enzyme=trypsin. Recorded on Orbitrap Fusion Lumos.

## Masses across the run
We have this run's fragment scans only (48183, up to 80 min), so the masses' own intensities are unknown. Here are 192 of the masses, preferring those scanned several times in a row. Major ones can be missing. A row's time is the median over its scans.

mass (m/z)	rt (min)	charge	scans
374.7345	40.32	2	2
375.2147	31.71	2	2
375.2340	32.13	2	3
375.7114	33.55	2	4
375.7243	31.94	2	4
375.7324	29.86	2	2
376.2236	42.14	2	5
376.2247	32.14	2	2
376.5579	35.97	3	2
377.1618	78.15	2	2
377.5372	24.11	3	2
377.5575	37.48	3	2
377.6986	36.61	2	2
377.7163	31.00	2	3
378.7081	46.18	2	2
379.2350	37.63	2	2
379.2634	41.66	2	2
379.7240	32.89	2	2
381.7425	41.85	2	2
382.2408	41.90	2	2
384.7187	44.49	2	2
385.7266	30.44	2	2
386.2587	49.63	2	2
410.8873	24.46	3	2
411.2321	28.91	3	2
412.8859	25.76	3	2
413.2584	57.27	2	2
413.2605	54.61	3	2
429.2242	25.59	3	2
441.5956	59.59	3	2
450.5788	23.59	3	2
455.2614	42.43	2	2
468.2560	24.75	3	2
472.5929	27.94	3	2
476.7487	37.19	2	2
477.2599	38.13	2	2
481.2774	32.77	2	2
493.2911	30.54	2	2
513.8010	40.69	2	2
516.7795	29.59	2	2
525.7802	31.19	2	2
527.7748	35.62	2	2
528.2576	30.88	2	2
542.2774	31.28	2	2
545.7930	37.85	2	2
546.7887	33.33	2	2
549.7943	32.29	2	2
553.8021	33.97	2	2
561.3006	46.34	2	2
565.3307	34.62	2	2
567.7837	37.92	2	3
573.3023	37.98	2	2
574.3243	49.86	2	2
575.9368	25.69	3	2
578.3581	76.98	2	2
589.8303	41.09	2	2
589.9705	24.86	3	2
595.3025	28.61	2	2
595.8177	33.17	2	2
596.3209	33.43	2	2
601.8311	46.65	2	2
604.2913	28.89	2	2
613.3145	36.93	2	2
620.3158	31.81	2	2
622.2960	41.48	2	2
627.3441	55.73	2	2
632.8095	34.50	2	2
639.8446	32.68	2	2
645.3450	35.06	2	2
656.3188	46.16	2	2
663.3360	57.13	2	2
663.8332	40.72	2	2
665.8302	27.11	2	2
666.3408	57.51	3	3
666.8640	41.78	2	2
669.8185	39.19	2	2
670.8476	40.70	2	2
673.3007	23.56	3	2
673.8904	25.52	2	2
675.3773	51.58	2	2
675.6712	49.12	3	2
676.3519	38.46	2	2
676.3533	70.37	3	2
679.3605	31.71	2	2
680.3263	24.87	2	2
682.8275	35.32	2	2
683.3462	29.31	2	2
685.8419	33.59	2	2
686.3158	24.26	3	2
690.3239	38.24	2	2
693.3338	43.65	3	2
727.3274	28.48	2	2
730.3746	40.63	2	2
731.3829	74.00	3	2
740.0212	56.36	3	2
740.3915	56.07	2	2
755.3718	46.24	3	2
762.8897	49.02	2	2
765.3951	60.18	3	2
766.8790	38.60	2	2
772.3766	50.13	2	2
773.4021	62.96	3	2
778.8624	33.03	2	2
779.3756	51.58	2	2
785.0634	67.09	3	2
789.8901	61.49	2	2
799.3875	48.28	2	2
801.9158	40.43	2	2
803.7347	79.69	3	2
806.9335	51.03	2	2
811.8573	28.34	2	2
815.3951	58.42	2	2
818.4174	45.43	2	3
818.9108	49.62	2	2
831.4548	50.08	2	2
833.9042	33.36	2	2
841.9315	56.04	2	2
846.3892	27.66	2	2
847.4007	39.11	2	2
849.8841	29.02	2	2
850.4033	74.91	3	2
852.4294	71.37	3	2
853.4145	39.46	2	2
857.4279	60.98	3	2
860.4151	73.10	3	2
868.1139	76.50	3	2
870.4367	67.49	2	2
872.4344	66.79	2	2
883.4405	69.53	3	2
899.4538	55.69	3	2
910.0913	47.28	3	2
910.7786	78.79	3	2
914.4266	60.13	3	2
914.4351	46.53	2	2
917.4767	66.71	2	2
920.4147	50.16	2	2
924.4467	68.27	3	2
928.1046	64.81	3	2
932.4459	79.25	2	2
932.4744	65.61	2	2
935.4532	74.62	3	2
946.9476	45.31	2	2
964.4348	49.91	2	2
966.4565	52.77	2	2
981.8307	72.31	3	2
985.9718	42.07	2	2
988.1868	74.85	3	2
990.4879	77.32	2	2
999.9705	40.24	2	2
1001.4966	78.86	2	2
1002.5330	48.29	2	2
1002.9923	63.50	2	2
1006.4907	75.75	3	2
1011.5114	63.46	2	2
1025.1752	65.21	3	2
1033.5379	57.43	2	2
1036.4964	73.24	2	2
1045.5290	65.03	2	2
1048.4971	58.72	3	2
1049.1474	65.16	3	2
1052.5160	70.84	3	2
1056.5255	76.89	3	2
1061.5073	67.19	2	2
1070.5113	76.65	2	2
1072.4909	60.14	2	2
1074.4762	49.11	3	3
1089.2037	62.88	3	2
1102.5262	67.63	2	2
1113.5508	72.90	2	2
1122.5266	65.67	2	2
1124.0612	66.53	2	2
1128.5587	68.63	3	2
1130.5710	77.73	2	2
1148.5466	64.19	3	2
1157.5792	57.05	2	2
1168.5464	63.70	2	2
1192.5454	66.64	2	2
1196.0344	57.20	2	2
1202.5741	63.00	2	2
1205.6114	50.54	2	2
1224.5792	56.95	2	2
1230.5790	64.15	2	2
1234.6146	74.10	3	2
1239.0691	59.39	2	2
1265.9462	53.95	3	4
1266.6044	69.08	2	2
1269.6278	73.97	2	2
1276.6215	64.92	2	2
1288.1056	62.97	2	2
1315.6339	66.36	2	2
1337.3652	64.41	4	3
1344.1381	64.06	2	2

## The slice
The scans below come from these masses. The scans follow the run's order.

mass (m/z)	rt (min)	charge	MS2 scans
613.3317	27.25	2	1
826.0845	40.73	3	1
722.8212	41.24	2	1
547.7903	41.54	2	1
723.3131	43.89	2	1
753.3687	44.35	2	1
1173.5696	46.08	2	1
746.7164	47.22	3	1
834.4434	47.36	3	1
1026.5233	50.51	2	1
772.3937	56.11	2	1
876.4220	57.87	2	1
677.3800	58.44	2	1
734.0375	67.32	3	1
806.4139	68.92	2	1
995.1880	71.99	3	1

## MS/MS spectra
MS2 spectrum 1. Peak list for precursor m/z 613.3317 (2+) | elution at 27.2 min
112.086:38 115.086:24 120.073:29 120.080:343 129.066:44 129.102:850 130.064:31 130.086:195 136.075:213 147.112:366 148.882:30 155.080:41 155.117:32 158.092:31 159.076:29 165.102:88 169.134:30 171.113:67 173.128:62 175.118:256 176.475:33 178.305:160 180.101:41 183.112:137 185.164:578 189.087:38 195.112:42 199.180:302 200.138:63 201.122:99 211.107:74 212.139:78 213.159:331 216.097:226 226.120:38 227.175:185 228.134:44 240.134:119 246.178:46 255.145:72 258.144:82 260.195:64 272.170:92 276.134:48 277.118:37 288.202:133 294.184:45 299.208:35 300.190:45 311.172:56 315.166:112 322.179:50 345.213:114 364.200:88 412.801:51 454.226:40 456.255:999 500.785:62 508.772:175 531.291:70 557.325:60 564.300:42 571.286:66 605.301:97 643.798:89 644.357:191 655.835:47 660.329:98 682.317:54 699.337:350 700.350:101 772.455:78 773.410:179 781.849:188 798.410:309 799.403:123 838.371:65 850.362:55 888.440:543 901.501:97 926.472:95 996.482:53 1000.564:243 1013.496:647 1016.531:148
Fragment annotation: 175.118 (y1 +R), 272.170 (y2 +P), 456.255 (y4 +PS), 571.286 (y5 +D), 699.337 (y6 +Q), 798.410 (y7 +V), 926.472 (y8 +Q), 1013.496 (y9 +S), 213.159 (b2 +VL), 300.190 (b3 +S), 158.092 (y1-NH3), 255.145 (y2-NH3), 682.317 (y6-NH3), 996.482 (y9-NH3), 185.164 (a2), 315.166 (SQV internal), 112.086 (imm R-NH3)
Putative peptide: VLSQVQDPSPR, 0.99

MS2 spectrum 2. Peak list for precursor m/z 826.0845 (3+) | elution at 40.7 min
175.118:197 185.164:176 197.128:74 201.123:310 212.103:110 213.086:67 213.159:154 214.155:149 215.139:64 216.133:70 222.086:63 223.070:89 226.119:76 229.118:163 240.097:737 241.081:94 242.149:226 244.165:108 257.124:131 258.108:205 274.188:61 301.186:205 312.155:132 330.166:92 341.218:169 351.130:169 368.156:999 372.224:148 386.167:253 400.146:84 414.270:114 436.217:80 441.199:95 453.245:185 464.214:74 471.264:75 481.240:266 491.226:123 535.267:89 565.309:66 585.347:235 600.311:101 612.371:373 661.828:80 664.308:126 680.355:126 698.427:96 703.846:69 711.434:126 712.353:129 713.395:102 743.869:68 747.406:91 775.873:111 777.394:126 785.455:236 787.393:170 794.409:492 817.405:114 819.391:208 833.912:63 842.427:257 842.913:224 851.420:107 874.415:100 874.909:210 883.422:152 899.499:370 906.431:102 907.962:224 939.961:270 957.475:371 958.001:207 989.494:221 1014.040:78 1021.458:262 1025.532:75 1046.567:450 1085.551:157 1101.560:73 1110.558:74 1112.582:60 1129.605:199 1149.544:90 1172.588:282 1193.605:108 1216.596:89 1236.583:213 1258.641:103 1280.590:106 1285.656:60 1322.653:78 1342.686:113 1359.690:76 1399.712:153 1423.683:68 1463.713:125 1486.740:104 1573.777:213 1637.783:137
Fragment annotation: 175.118 (y1 +R), 274.188 (y2 +V), 535.267 (y4 +NM[Oxidation]), 664.308 (y5 +E), 777.394 (y6 +I), 906.431 (y7 +E), 1021.458 (y8 +D), 1149.544 (y9 +K), 1236.583 (y10 +S), 703.846 (y12 2+ +GL), 1463.713 (y13 +G), 775.873 (y14 2+ +S), 1637.783 (y15 +S), 819.391 (y15 2+), 883.422 (y16 2+ +Q), 939.961 (y17 2+ +I), 989.494 (y18 2+ +V), 258.108 (b2 +EQ), 386.167 (b3 +Q), 471.264 (y4-CH4SO), 600.311 (y5-CH4SO), 713.395 (y6-CH4SO), 1085.551 (y9-CH4SO), 1172.588 (y10-CH4SO), 1342.686 (y12-CH4SO), 1399.712 (y13-CH4SO), 1486.740 (y14-CH4SO), 1573.777 (y15-CH4SO), 787.393 (y15-CH4SO 2+), 851.420 (y16-CH4SO 2+), 874.415 (y16-H2O 2+), 874.909 (y16-NH3 2+), 907.962 (y17-CH4SO 2+), 1101.560 (y20-NH3 2+), 240.097 (b2-H2O), 241.081 (b2-NH3), 368.156 (b3-H2O), 481.240 (b4-H2O), 341.218 (QIV internal)
Putative peptide: EQQIVIQSSGGLSKDEIENM[Oxidation]VR, 0.99
Probably co-isolated: DLTEM[Oxidation]FNSLGRPQK, 2+, precursor 826.41. Ions: 229.118 (b2), 330.166 (b3), 372.224 (y3), 585.347 (y5), 698.427 (y6), 785.455 (y7), 899.499 (y8), 1046.567 (y9), 1193.605 (y10), 1280.590 (b11), 1322.653 (y11)

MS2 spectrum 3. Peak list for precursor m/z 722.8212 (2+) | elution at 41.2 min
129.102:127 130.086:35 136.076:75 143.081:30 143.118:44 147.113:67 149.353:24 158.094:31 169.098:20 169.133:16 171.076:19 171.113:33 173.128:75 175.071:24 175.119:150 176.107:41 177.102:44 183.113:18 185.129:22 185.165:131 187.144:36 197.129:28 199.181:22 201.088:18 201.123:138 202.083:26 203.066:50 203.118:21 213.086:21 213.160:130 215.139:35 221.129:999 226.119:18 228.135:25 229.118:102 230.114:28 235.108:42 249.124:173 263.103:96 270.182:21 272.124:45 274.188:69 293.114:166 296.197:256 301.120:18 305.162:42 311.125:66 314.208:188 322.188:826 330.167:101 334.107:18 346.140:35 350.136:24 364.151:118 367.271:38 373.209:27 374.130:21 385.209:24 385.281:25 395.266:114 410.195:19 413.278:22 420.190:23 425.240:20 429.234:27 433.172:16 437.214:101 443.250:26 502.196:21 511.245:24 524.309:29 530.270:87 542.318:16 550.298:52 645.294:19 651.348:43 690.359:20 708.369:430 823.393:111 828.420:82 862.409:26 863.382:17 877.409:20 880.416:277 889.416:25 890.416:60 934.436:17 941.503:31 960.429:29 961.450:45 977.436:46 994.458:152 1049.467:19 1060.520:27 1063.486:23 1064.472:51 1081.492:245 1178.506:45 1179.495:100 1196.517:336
Fragment annotation: 175.119 (y1 +R), 322.188 (y2 +F), 437.214 (y3 +D), 550.298 (y4 +I), 651.348 (y5 +T), 708.369 (y6 +G), 823.393 (y7 +D), 880.416 (y8 +G), 994.458 (y9 +N), 1081.492 (y10 +S), 1196.517 (y11 +D), 249.124 (b2 +TF), 364.151 (b3 +D), 158.094 (y1-NH3), 305.162 (y2-NH3), 420.190 (y3-NH3), 690.359 (y6-H2O), 862.409 (y8-H2O), 863.382 (y8-NH3), 977.436 (y9-NH3), 1063.486 (y10-H2O), 1064.472 (y10-NH3), 1178.506 (y11-H2O), 1179.495 (y11-NH3), 346.140 (b3-H2O), 433.172 (b4-H2O), 221.129 (a2), 175.071 (DS-CO internal), 187.144 (TI-CO internal), 197.129 (TI-H2O internal), 201.123 (ID-CO internal), 202.083 (SN internal), 203.066 (DS internal), 215.139 (TI internal), 229.118 (ID internal), 235.108 (FD-CO internal), 263.103 (FD internal), 330.167 (TID internal), 350.136 (FDS internal), 374.130 (DSNG internal)
Putative peptide: TFDSNGDGTIDFR, 0.99

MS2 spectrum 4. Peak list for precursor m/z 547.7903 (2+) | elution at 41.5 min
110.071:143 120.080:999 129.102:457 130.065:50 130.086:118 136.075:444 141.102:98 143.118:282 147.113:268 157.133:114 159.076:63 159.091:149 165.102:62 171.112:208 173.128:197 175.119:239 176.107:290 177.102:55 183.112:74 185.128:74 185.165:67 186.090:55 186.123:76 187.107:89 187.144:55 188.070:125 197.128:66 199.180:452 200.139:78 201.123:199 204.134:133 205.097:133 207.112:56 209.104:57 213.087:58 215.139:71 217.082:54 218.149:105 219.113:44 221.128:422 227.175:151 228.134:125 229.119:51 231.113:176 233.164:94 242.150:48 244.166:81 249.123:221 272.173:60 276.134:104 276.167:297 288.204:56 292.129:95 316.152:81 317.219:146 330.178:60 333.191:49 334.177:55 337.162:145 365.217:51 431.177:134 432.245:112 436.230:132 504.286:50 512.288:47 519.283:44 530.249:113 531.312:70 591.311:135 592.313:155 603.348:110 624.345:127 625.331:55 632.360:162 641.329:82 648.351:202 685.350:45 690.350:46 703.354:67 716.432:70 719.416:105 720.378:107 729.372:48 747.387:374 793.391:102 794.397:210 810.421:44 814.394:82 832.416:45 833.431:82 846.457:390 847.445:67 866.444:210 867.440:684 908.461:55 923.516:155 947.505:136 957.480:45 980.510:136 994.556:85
Fragment annotation: 147.113 (y1 +K), 204.134 (y2 +G), 317.219 (y3 +I), 432.245 (y4 +D), 531.312 (y5 +V), 632.360 (y6 +T), 747.387 (y7 +D), 846.457 (y8 +V), 947.505 (y9 +T), 249.123 (b2 +FT), 129.102 (y1-H2O), 130.086 (y1-NH3), 186.123 (y2-H2O), 187.107 (y2-NH3), 729.372 (y7-H2O), 231.113 (b2-H2O), 330.178 (b3-H2O), 221.128 (a2), 316.152 (TVD internal), 431.177 (DTVD internal), 120.080 (imm F)
Putative peptide: FTVDTVDIGK, 0.99

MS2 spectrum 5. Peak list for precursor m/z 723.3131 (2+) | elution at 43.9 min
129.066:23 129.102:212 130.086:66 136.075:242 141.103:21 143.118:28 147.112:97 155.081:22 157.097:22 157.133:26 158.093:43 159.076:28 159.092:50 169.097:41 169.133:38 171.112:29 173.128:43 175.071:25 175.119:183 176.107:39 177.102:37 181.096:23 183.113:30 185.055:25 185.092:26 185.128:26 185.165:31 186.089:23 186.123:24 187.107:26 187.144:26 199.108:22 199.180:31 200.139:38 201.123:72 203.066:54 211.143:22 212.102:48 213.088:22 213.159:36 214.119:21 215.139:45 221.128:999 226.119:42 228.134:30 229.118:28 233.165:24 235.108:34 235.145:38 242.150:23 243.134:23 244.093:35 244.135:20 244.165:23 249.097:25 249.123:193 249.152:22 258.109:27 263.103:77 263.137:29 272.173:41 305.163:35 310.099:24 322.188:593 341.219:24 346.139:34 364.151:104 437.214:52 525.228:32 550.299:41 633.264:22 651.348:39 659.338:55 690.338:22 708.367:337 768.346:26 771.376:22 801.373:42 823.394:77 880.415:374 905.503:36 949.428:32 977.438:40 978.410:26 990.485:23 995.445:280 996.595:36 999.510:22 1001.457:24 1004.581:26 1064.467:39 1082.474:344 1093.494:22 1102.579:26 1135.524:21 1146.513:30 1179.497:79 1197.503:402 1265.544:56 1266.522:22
Against scan 3, this peptide measures about 0.98 Da heavier. The peaks in common include scan 3's y1, y2, y3, y4, y5, y6, y7 and y8. Shifted by that mass: scan 3's y9 to 995.445, y10 to 1082.474, y11 to 1197.503.
Fragment annotation: 175.119 (y1 +R), 322.188 (y2 +F), 437.214 (y3 +D), 550.299 (y4 +I), 651.348 (y5 +T), 708.367 (y6 +G), 823.394 (y7 +D), 880.415 (y8 +G), 995.445 (y9 +N[Deamidated]), 1082.474 (y10 +S), 1197.503 (y11 +D), 249.123 (b2 +TF), 364.151 (b3 +D), 158.093 (y1-NH3), 305.163 (y2-NH3), 977.438 (y9-H2O), 978.410 (y9-NH3), 1064.467 (y10-H2O), 1179.497 (y11-H2O), 346.139 (b3-H2O), 221.128 (a2), 159.076 (GT internal), 175.071 (DS-CO internal), 185.055 (DS-H2O internal), 187.144 (TI-CO internal), 201.123 (ID-CO internal), 203.066 (DS internal), 215.139 (TI internal), 229.118 (ID internal), 235.108 (FD-CO internal), 263.103 (FD internal)
Putative peptide: TFDSN[Deamidated]GDGTIDFR, 0.99

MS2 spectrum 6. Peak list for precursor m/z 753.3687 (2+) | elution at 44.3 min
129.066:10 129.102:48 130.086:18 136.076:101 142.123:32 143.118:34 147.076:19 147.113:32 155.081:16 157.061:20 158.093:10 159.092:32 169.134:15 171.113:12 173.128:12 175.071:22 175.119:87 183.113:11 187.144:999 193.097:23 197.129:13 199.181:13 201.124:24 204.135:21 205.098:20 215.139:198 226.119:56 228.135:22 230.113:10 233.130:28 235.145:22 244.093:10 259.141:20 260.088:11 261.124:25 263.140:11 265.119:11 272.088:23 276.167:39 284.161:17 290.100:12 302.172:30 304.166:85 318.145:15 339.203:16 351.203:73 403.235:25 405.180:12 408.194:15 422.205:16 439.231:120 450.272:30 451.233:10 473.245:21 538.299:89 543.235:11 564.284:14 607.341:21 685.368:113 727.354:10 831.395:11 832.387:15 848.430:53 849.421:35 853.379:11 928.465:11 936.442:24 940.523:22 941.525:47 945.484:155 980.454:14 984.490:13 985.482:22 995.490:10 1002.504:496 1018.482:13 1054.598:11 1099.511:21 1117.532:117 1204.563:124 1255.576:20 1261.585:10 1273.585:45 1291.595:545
Fragment annotation: 175.119 (y1 +R), 276.167 (y2 +T), 439.231 (y3 +Y), 538.299 (y4 +V), 685.368 (y5 +F), 848.430 (y6 +Y), 945.484 (y7 +P), 473.245 (y7 2+), 1002.504 (y8 +G), 1117.532 (y9 +D), 1204.563 (y10 +S), 1291.595 (y11 +S), 215.139 (b2 +TI), 302.172 (b3 +S), 158.093 (y1-NH3), 259.141 (y2-NH3), 422.205 (y3-NH3), 928.465 (y7-NH3), 984.490 (y8-H2O), 985.482 (y8-NH3), 1273.585 (y11-H2O), 197.129 (b2-H2O), 284.161 (b3-H2O), 187.144 (a2), 147.076 (SS-CO internal), 155.081 (GP internal), 157.061 (SS-H2O internal), 173.128 (IS-CO internal), 175.071 (SS internal), 183.113 (IS-H2O internal), 201.124 (IS internal), 233.130 (PY-CO internal), 235.145 (VY-CO internal), 260.088 (SDG internal), 261.124 (PY internal), 263.140 (VY internal), 265.119 (YT internal), 272.088 (SSD-H2O internal), 290.100 (SSD internal), 318.145 (GPY internal), 408.194 (PYF internal), 136.076 (imm Y)
Putative peptide: TISSDGPYFVYTR, 0.99

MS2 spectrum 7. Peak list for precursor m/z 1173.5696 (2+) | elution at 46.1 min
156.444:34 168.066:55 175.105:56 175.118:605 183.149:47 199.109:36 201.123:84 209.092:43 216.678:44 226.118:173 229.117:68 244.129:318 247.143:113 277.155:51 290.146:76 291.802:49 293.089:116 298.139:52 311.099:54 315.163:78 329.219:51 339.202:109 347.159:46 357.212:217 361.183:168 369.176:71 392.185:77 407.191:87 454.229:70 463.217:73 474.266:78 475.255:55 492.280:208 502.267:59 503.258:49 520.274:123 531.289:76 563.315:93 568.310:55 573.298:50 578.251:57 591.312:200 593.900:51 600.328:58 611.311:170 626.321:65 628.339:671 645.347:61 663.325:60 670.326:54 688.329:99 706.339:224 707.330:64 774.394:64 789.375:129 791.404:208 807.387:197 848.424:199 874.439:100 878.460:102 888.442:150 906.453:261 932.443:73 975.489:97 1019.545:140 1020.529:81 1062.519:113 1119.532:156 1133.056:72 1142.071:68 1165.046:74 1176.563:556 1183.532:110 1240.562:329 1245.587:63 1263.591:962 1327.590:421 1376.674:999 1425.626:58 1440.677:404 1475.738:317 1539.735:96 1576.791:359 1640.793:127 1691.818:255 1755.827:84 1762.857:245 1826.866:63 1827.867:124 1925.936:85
Fragment annotation: 175.118 (y1 +R), 290.146 (y2 +D), 361.183 (y3 +A), 474.266 (y4 +I), 531.289 (y5 +G), 628.339 (y6 +P), 791.404 (y7 +Y), 1183.532 (y11), 1240.562 (y12 +G), 1327.590 (y13 +S), 1440.677 (y14 +L), 1539.735 (y15 +V), 1640.793 (y16 +T), 1755.827 (y17 +N[Deamidated]), 1826.866 (y18 +A), 244.129 (b2 +KD), 357.212 (b3 +L), 520.274 (b4 +Y), 591.312 (b5 +A), 706.339 (b6 +N[Deamidated]), 807.387 (b7 +T), 906.453 (b8 +V), 1019.545 (b9 +L), 611.311 (y6-NH3), 874.439 (y8-CH4SO), 975.489 (y9-CH4SO), 1062.519 (y10-CH4SO), 1176.563 (y12-CH4SO), 1263.591 (y13-CH4SO), 1376.674 (y14-CH4SO), 1475.738 (y15-CH4SO), 1576.791 (y16-CH4SO), 1691.818 (y17-CH4SO), 1762.857 (y18-CH4SO), 226.118 (b2-H2O), 339.202 (b3-H2O), 502.267 (b4-H2O), 573.298 (b5-H2O), 688.329 (b6-H2O), 789.375 (b7-H2O), 888.442 (b8-H2O), 329.219 (a3), 492.280 (a4), 563.315 (a5), 878.460 (a8), 1165.046 (prec-NH3 2+), 201.123 (TV internal), 229.117 (DL internal), 277.155 (LY internal), 315.163 (LSGG internal), 454.229 (PGIAD internal), 463.217 (DLYA internal), 1827.867 (y18 13C)
Putative peptide: KDLYAN[Deamidated]TVLSGGSTM[Oxidation]YPGIADR, 0.99

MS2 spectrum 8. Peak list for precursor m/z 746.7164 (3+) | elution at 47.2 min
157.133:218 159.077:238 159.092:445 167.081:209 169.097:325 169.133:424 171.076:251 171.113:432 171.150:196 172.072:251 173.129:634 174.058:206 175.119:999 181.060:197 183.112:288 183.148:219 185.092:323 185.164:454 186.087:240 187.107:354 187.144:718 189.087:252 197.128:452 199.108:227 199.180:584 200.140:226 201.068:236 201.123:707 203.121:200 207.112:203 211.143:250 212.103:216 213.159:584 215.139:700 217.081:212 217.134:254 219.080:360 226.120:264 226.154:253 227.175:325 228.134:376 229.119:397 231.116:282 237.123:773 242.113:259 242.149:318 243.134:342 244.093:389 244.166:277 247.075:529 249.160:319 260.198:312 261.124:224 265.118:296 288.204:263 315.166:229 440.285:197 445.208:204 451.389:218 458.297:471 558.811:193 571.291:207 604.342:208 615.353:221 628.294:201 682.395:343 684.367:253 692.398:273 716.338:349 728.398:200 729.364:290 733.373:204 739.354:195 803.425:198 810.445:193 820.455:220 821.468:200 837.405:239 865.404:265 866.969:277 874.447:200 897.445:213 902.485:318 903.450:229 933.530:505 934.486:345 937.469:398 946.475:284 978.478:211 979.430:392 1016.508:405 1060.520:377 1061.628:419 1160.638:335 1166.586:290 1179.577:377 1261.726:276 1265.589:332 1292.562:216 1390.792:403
Fragment annotation: 260.198 (y2 +LK), 458.297 (y4 +PT), 692.398 (y6 +SF), 820.455 (y7 +Q), 933.530 (y8 +I), 1061.628 (y9 +K), 1390.792 (y12 +E[Methyl]SV), 866.969 (y15 2+ +NEV), 902.485 (y16 2+ +A), 247.075 (b2 +MD), 440.285 (y4-H2O), 803.425 (y7-NH3), 219.080 (a2)
Putative peptide: MDSTANEVE[Methyl]SVKIQSFPTLK, 0.35

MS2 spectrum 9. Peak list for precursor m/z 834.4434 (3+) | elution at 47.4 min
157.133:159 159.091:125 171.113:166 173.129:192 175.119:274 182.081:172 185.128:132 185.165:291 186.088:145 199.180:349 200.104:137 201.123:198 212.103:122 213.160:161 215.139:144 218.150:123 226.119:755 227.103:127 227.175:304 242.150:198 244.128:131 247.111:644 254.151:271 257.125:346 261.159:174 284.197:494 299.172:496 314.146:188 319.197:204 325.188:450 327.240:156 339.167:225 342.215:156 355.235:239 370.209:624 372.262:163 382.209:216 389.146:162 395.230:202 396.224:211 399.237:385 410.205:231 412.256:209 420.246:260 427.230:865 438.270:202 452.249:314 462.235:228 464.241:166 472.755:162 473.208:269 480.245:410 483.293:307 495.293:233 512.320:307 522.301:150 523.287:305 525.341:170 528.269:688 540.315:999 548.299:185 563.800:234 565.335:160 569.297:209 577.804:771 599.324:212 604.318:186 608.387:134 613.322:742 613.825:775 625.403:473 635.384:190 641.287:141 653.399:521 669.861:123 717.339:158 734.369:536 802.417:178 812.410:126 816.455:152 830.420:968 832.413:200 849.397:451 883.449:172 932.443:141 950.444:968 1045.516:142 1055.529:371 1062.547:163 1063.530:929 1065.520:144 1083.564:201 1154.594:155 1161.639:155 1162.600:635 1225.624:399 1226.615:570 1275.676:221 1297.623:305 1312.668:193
Fragment annotation: none
Putative peptide: not identified

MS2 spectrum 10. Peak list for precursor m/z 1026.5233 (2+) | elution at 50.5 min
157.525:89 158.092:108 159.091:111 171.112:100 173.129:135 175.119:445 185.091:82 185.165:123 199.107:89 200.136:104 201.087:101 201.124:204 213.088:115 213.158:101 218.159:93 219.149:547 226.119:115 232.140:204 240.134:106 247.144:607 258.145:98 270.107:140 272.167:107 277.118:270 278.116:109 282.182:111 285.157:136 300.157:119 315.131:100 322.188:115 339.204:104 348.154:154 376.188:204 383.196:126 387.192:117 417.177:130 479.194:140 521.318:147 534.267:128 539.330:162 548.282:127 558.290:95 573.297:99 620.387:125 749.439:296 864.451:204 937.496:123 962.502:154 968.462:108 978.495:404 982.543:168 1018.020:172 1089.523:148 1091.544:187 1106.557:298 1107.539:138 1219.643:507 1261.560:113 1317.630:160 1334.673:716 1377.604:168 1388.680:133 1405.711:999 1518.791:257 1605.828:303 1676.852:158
Fragment annotation: 521.318 (y4), 620.387 (y5 +V), 749.439 (y6 +E), 864.451 (y7 +D), 978.495 (y8 +N), 1106.557 (y9 +Q), 1219.643 (y10 +L), 1334.673 (y11 +D), 1405.711 (y12 +A), 1518.791 (y13 +L), 1605.828 (y14 +S), 1676.852 (y15 +A), 247.144 (b2 +VF), 376.188 (b3 +E), 1089.523 (y9-NH3), 1317.630 (y11-NH3), 1388.680 (y12-NH3), 968.462 (y17-NH3 2+), 219.149 (a2), 1018.020 (prec-NH3 2+), 171.112 (VA internal), 173.129 (SL-CO internal), 201.087 (EA internal), 201.124 (SL internal), 277.118 (FE internal), 300.157 (LAD internal), 348.154 (FEA internal)
Putative peptide: VFEASLADLQNDEVAFRK, 0.99

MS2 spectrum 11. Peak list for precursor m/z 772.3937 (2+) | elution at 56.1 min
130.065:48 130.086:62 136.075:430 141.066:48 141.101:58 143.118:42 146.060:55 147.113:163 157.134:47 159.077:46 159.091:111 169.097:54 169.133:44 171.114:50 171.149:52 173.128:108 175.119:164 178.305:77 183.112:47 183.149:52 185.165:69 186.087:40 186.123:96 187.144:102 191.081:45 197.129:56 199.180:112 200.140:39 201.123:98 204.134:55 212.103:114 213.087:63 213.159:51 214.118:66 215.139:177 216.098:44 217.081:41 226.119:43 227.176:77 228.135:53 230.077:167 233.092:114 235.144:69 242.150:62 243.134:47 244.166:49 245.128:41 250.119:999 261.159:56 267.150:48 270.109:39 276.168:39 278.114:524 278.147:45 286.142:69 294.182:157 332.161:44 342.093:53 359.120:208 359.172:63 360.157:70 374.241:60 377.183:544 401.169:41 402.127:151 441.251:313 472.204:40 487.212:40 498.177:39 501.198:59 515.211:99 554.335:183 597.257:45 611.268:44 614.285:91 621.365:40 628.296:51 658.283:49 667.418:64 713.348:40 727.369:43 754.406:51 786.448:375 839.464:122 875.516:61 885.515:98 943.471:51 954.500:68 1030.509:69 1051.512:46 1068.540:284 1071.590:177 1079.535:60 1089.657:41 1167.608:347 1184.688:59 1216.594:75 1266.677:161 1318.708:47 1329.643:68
Fragment annotation: 147.113 (y1 +K), 294.182 (y2 +F), 441.251 (y3 +F), 554.335 (y4 +I), 667.418 (y5 +I), 839.464 (y7 +GD), 954.500 (y8 +D), 1068.540 (y9 +N), 1167.608 (y10 +V), 1266.677 (y11 +V), 278.114 (b2 +NY), 377.183 (b3 +V), 130.086 (y1-NH3), 1051.512 (y9-NH3), 359.172 (b3-H2O), 360.157 (b3-NH3), 250.119 (a2), 186.123 (VN-CO internal), 199.180 (II-CO internal), 214.118 (VN internal), 227.176 (II internal), 230.077 (ND internal), 261.159 (IF internal), 286.142 (GDI internal), 401.169 (DGDI internal), 402.127 (NDGD internal), 136.075 (imm Y)
Putative peptide: NYVVNDGDIIFFK, 0.99

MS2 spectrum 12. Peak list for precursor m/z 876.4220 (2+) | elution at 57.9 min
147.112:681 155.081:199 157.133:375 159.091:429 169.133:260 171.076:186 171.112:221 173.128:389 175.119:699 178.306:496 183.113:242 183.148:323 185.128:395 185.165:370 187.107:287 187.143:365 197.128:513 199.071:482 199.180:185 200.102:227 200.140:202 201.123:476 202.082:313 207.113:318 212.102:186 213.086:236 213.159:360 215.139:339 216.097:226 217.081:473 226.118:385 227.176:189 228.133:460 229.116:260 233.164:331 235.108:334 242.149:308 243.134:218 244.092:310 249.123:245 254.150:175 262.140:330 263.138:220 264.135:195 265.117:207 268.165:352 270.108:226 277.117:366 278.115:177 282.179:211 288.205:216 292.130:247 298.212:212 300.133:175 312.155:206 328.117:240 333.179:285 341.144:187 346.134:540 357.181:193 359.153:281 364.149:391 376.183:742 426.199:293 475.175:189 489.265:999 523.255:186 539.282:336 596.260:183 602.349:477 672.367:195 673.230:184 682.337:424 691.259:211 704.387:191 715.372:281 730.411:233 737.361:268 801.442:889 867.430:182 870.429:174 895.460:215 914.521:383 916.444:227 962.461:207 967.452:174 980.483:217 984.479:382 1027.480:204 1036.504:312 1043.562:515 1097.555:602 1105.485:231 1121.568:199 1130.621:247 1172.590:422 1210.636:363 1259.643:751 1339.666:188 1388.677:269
Fragment annotation: 147.112 (y1 +K), 262.140 (y2 +D), 376.183 (y3 +N), 489.265 (y4 +L), 602.349 (y5 +I), 730.411 (y6 +Q), 801.442 (y7 +A), 914.521 (y8 +I), 1043.562 (y9 +E), 1259.643 (y11 +SE), 1388.677 (y12 +E), 217.081 (b2 +ES), 364.149 (b3 +F), 359.153 (y3-NH3), 199.071 (b2-H2O), 346.134 (b3-H2O), 475.175 (b4-H2O), 691.259 (b6-H2O)
Putative peptide: ESFESEEIAQILNDK, 0.99

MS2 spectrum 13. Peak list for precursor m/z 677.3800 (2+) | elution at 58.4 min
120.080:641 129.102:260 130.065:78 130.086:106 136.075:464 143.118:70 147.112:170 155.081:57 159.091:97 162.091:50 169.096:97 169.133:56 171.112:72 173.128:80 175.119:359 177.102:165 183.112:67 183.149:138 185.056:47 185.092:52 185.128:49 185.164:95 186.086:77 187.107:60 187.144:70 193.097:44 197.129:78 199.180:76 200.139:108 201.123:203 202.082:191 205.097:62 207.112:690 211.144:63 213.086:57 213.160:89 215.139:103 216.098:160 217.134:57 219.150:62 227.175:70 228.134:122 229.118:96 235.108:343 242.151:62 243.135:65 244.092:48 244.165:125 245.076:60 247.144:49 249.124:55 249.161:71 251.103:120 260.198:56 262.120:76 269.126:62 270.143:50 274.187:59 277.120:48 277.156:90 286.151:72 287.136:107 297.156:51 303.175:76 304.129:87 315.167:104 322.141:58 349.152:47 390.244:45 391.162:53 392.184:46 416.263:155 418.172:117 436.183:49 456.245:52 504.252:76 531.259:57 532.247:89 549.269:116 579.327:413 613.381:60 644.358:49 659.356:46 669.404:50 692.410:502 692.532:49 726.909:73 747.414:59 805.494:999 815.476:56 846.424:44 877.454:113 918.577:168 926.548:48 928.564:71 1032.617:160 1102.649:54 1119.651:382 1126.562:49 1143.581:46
Fragment annotation: 175.119 (y1 +R), 303.175 (y2 +Q), 416.263 (y3 +I), 579.327 (y4 +Y), 692.410 (y5 +L), 805.494 (y6 +L), 918.577 (y7 +I), 1032.617 (y8 +N), 1119.651 (y9 +S), 235.108 (b2 +SF), 322.141 (b3 +S), 436.183 (b4 +N), 549.269 (b5 +I), 286.151 (y2-NH3), 304.129 (b3-H2O), 418.172 (b4-H2O), 531.259 (b5-H2O), 207.112 (a2), 199.180 (IL-CO internal), 200.139 (NI-CO internal), 202.082 (SN internal), 227.175 (IL internal), 228.134 (NI internal), 242.151 (IQ internal), 249.161 (LY-CO internal), 277.156 (LY internal), 297.156 (SNI-H2O internal), 315.167 (SNI internal), 349.152 (FSN internal), 120.080 (imm F), 136.075 (imm Y)
Putative peptide: SFSNILLYIQR, 0.99

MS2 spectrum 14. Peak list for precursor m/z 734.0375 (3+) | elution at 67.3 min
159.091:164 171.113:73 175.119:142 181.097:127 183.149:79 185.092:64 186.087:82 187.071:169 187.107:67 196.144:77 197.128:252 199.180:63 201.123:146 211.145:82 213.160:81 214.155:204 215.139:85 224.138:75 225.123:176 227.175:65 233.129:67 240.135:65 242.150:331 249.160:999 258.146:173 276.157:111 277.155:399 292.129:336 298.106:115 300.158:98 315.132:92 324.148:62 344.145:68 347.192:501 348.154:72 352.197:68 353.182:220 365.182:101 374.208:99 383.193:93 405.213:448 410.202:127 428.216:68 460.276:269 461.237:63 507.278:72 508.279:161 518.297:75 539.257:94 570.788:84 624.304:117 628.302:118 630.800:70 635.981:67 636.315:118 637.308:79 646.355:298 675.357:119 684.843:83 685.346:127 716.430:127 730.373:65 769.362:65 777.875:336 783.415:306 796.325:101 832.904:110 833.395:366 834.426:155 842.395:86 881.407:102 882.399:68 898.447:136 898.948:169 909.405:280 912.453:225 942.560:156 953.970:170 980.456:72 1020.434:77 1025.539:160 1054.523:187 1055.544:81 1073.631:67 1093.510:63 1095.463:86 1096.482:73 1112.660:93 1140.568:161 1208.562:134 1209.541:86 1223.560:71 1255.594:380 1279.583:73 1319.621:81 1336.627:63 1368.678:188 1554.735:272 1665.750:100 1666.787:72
Fragment annotation: 276.157 (y2 +Q[Deamidated]K), 347.192 (y3 +A), 460.276 (y4 +I), 783.415 (y6 +HW), 912.453 (y7 +E), 1025.539 (y8 +L), 1140.568 (y9 +D), 570.788 (y9 2+), 1255.594 (y10 +D), 628.302 (y10 2+), 1368.678 (y11 +I), 684.843 (y11 2+), 898.447 (y15 2+), 277.155 (b2 +LY), 405.213 (b3 +Q), 518.297 (b4 +L), 646.355 (b5 +Q), 1554.735 (b13), 777.875 (b13 2+), 258.146 (y2-H2O), 832.904 (y14-H2O 2+), 833.395 (y14-NH3 2+), 769.362 (b13-NH3 2+), 953.970 (b16-H2O 2+), 249.160 (a2), 186.087 (QG internal), 187.071 (GE internal), 214.155 (QL-CO internal), 242.150 (QL internal), 292.129 (YQ internal), 300.158 (GEI internal), 315.132 (QGE internal), 324.148 (HW internal), 344.145 (IDD internal), 428.216 (LQGE internal), 159.091 (imm W), 685.346 (y11 2+ 13C), 898.948 (y15 2+ 13C)
Putative peptide: LYQLQGEIDDLEHWIAQ[Deamidated]K, 0.99

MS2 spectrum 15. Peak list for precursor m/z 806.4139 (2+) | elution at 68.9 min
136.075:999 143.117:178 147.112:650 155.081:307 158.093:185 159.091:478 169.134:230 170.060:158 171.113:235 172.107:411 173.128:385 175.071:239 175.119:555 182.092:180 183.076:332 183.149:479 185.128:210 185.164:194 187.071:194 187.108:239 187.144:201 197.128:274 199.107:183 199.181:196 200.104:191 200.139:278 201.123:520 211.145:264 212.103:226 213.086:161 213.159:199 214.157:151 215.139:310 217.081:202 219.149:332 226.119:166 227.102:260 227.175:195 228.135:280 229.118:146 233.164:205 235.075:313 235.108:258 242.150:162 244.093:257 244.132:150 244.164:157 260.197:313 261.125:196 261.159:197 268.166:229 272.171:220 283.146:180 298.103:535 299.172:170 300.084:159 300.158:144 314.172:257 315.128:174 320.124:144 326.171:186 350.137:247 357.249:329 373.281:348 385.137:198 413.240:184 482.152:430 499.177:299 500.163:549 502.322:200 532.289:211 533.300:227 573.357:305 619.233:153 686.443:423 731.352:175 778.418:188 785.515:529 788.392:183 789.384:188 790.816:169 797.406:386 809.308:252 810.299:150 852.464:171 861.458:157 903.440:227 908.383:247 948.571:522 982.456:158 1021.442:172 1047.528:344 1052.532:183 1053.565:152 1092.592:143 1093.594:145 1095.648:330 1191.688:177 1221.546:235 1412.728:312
Fragment annotation: 147.112 (y1 +K), 260.197 (y2 +L), 373.281 (y3 +L), 502.322 (y4 +E), 573.357 (y5 +A), 686.443 (y6 +L), 785.515 (y7 +V), 948.571 (y8 +Y), 1095.648 (y9 +F), 1412.728 (y12 +DSD), 200.104 (b2 +QA), 315.128 (b3 +D), 182.092 (b2-H2O), 183.076 (b2-NH3), 298.103 (b3-NH3), 385.137 (b4-NH3), 499.177 (b5-H2O), 500.163 (b5-NH3), 809.308 (b7-H2O), 810.299 (b7-NH3), 908.383 (b8-H2O), 1021.442 (b9-H2O), 1221.546 (b11-H2O), 172.107 (a2), 797.406 (prec-H2O 2+), 314.172 (LAE internal), 350.137 (SDF internal), 413.240 (VLAE internal), 136.075 (imm Y)
Putative peptide: QADSDFYVLAELLK, 0.99

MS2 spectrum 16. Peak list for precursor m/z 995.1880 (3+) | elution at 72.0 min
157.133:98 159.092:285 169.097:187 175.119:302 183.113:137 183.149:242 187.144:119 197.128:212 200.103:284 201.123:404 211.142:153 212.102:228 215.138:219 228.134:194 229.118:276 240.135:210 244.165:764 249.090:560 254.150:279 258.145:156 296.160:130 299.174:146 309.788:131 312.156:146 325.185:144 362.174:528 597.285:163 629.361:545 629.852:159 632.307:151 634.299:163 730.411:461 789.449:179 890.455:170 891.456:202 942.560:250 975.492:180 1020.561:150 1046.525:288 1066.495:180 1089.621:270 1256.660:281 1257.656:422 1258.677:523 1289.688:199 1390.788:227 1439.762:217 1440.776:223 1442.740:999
Fragment annotation: none
Putative peptide: no reliable match

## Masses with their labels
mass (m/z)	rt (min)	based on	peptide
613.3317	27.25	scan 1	VLSQVQDPSPR
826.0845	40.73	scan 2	EQQIVIQSSGGLSKDEIENM[Oxidation]VR
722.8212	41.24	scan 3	TFDSNGDGTIDFR
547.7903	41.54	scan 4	FTVDTVDIGK
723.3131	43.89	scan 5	TFDSN[Deamidated]GDGTIDFR
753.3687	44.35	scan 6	TISSDGPYFVYTR
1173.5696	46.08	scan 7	KDLYAN[Deamidated]TVLSGGSTM[Oxidation]YPGIADR
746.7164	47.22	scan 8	MDSTANEVE[Methyl]SVKIQSFPTLK (only a guess)
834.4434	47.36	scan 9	unknown
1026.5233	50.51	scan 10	VFEASLADLQNDEVAFRK
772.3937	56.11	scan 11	NYVVNDGDIIFFK
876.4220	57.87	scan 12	ESFESEEIAQILNDK
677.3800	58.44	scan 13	SFSNILLYIQR
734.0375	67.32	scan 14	LYQLQGEIDDLEHWIAQ[Deamidated]K
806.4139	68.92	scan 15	QADSDFYVLAELLK
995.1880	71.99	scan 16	unknown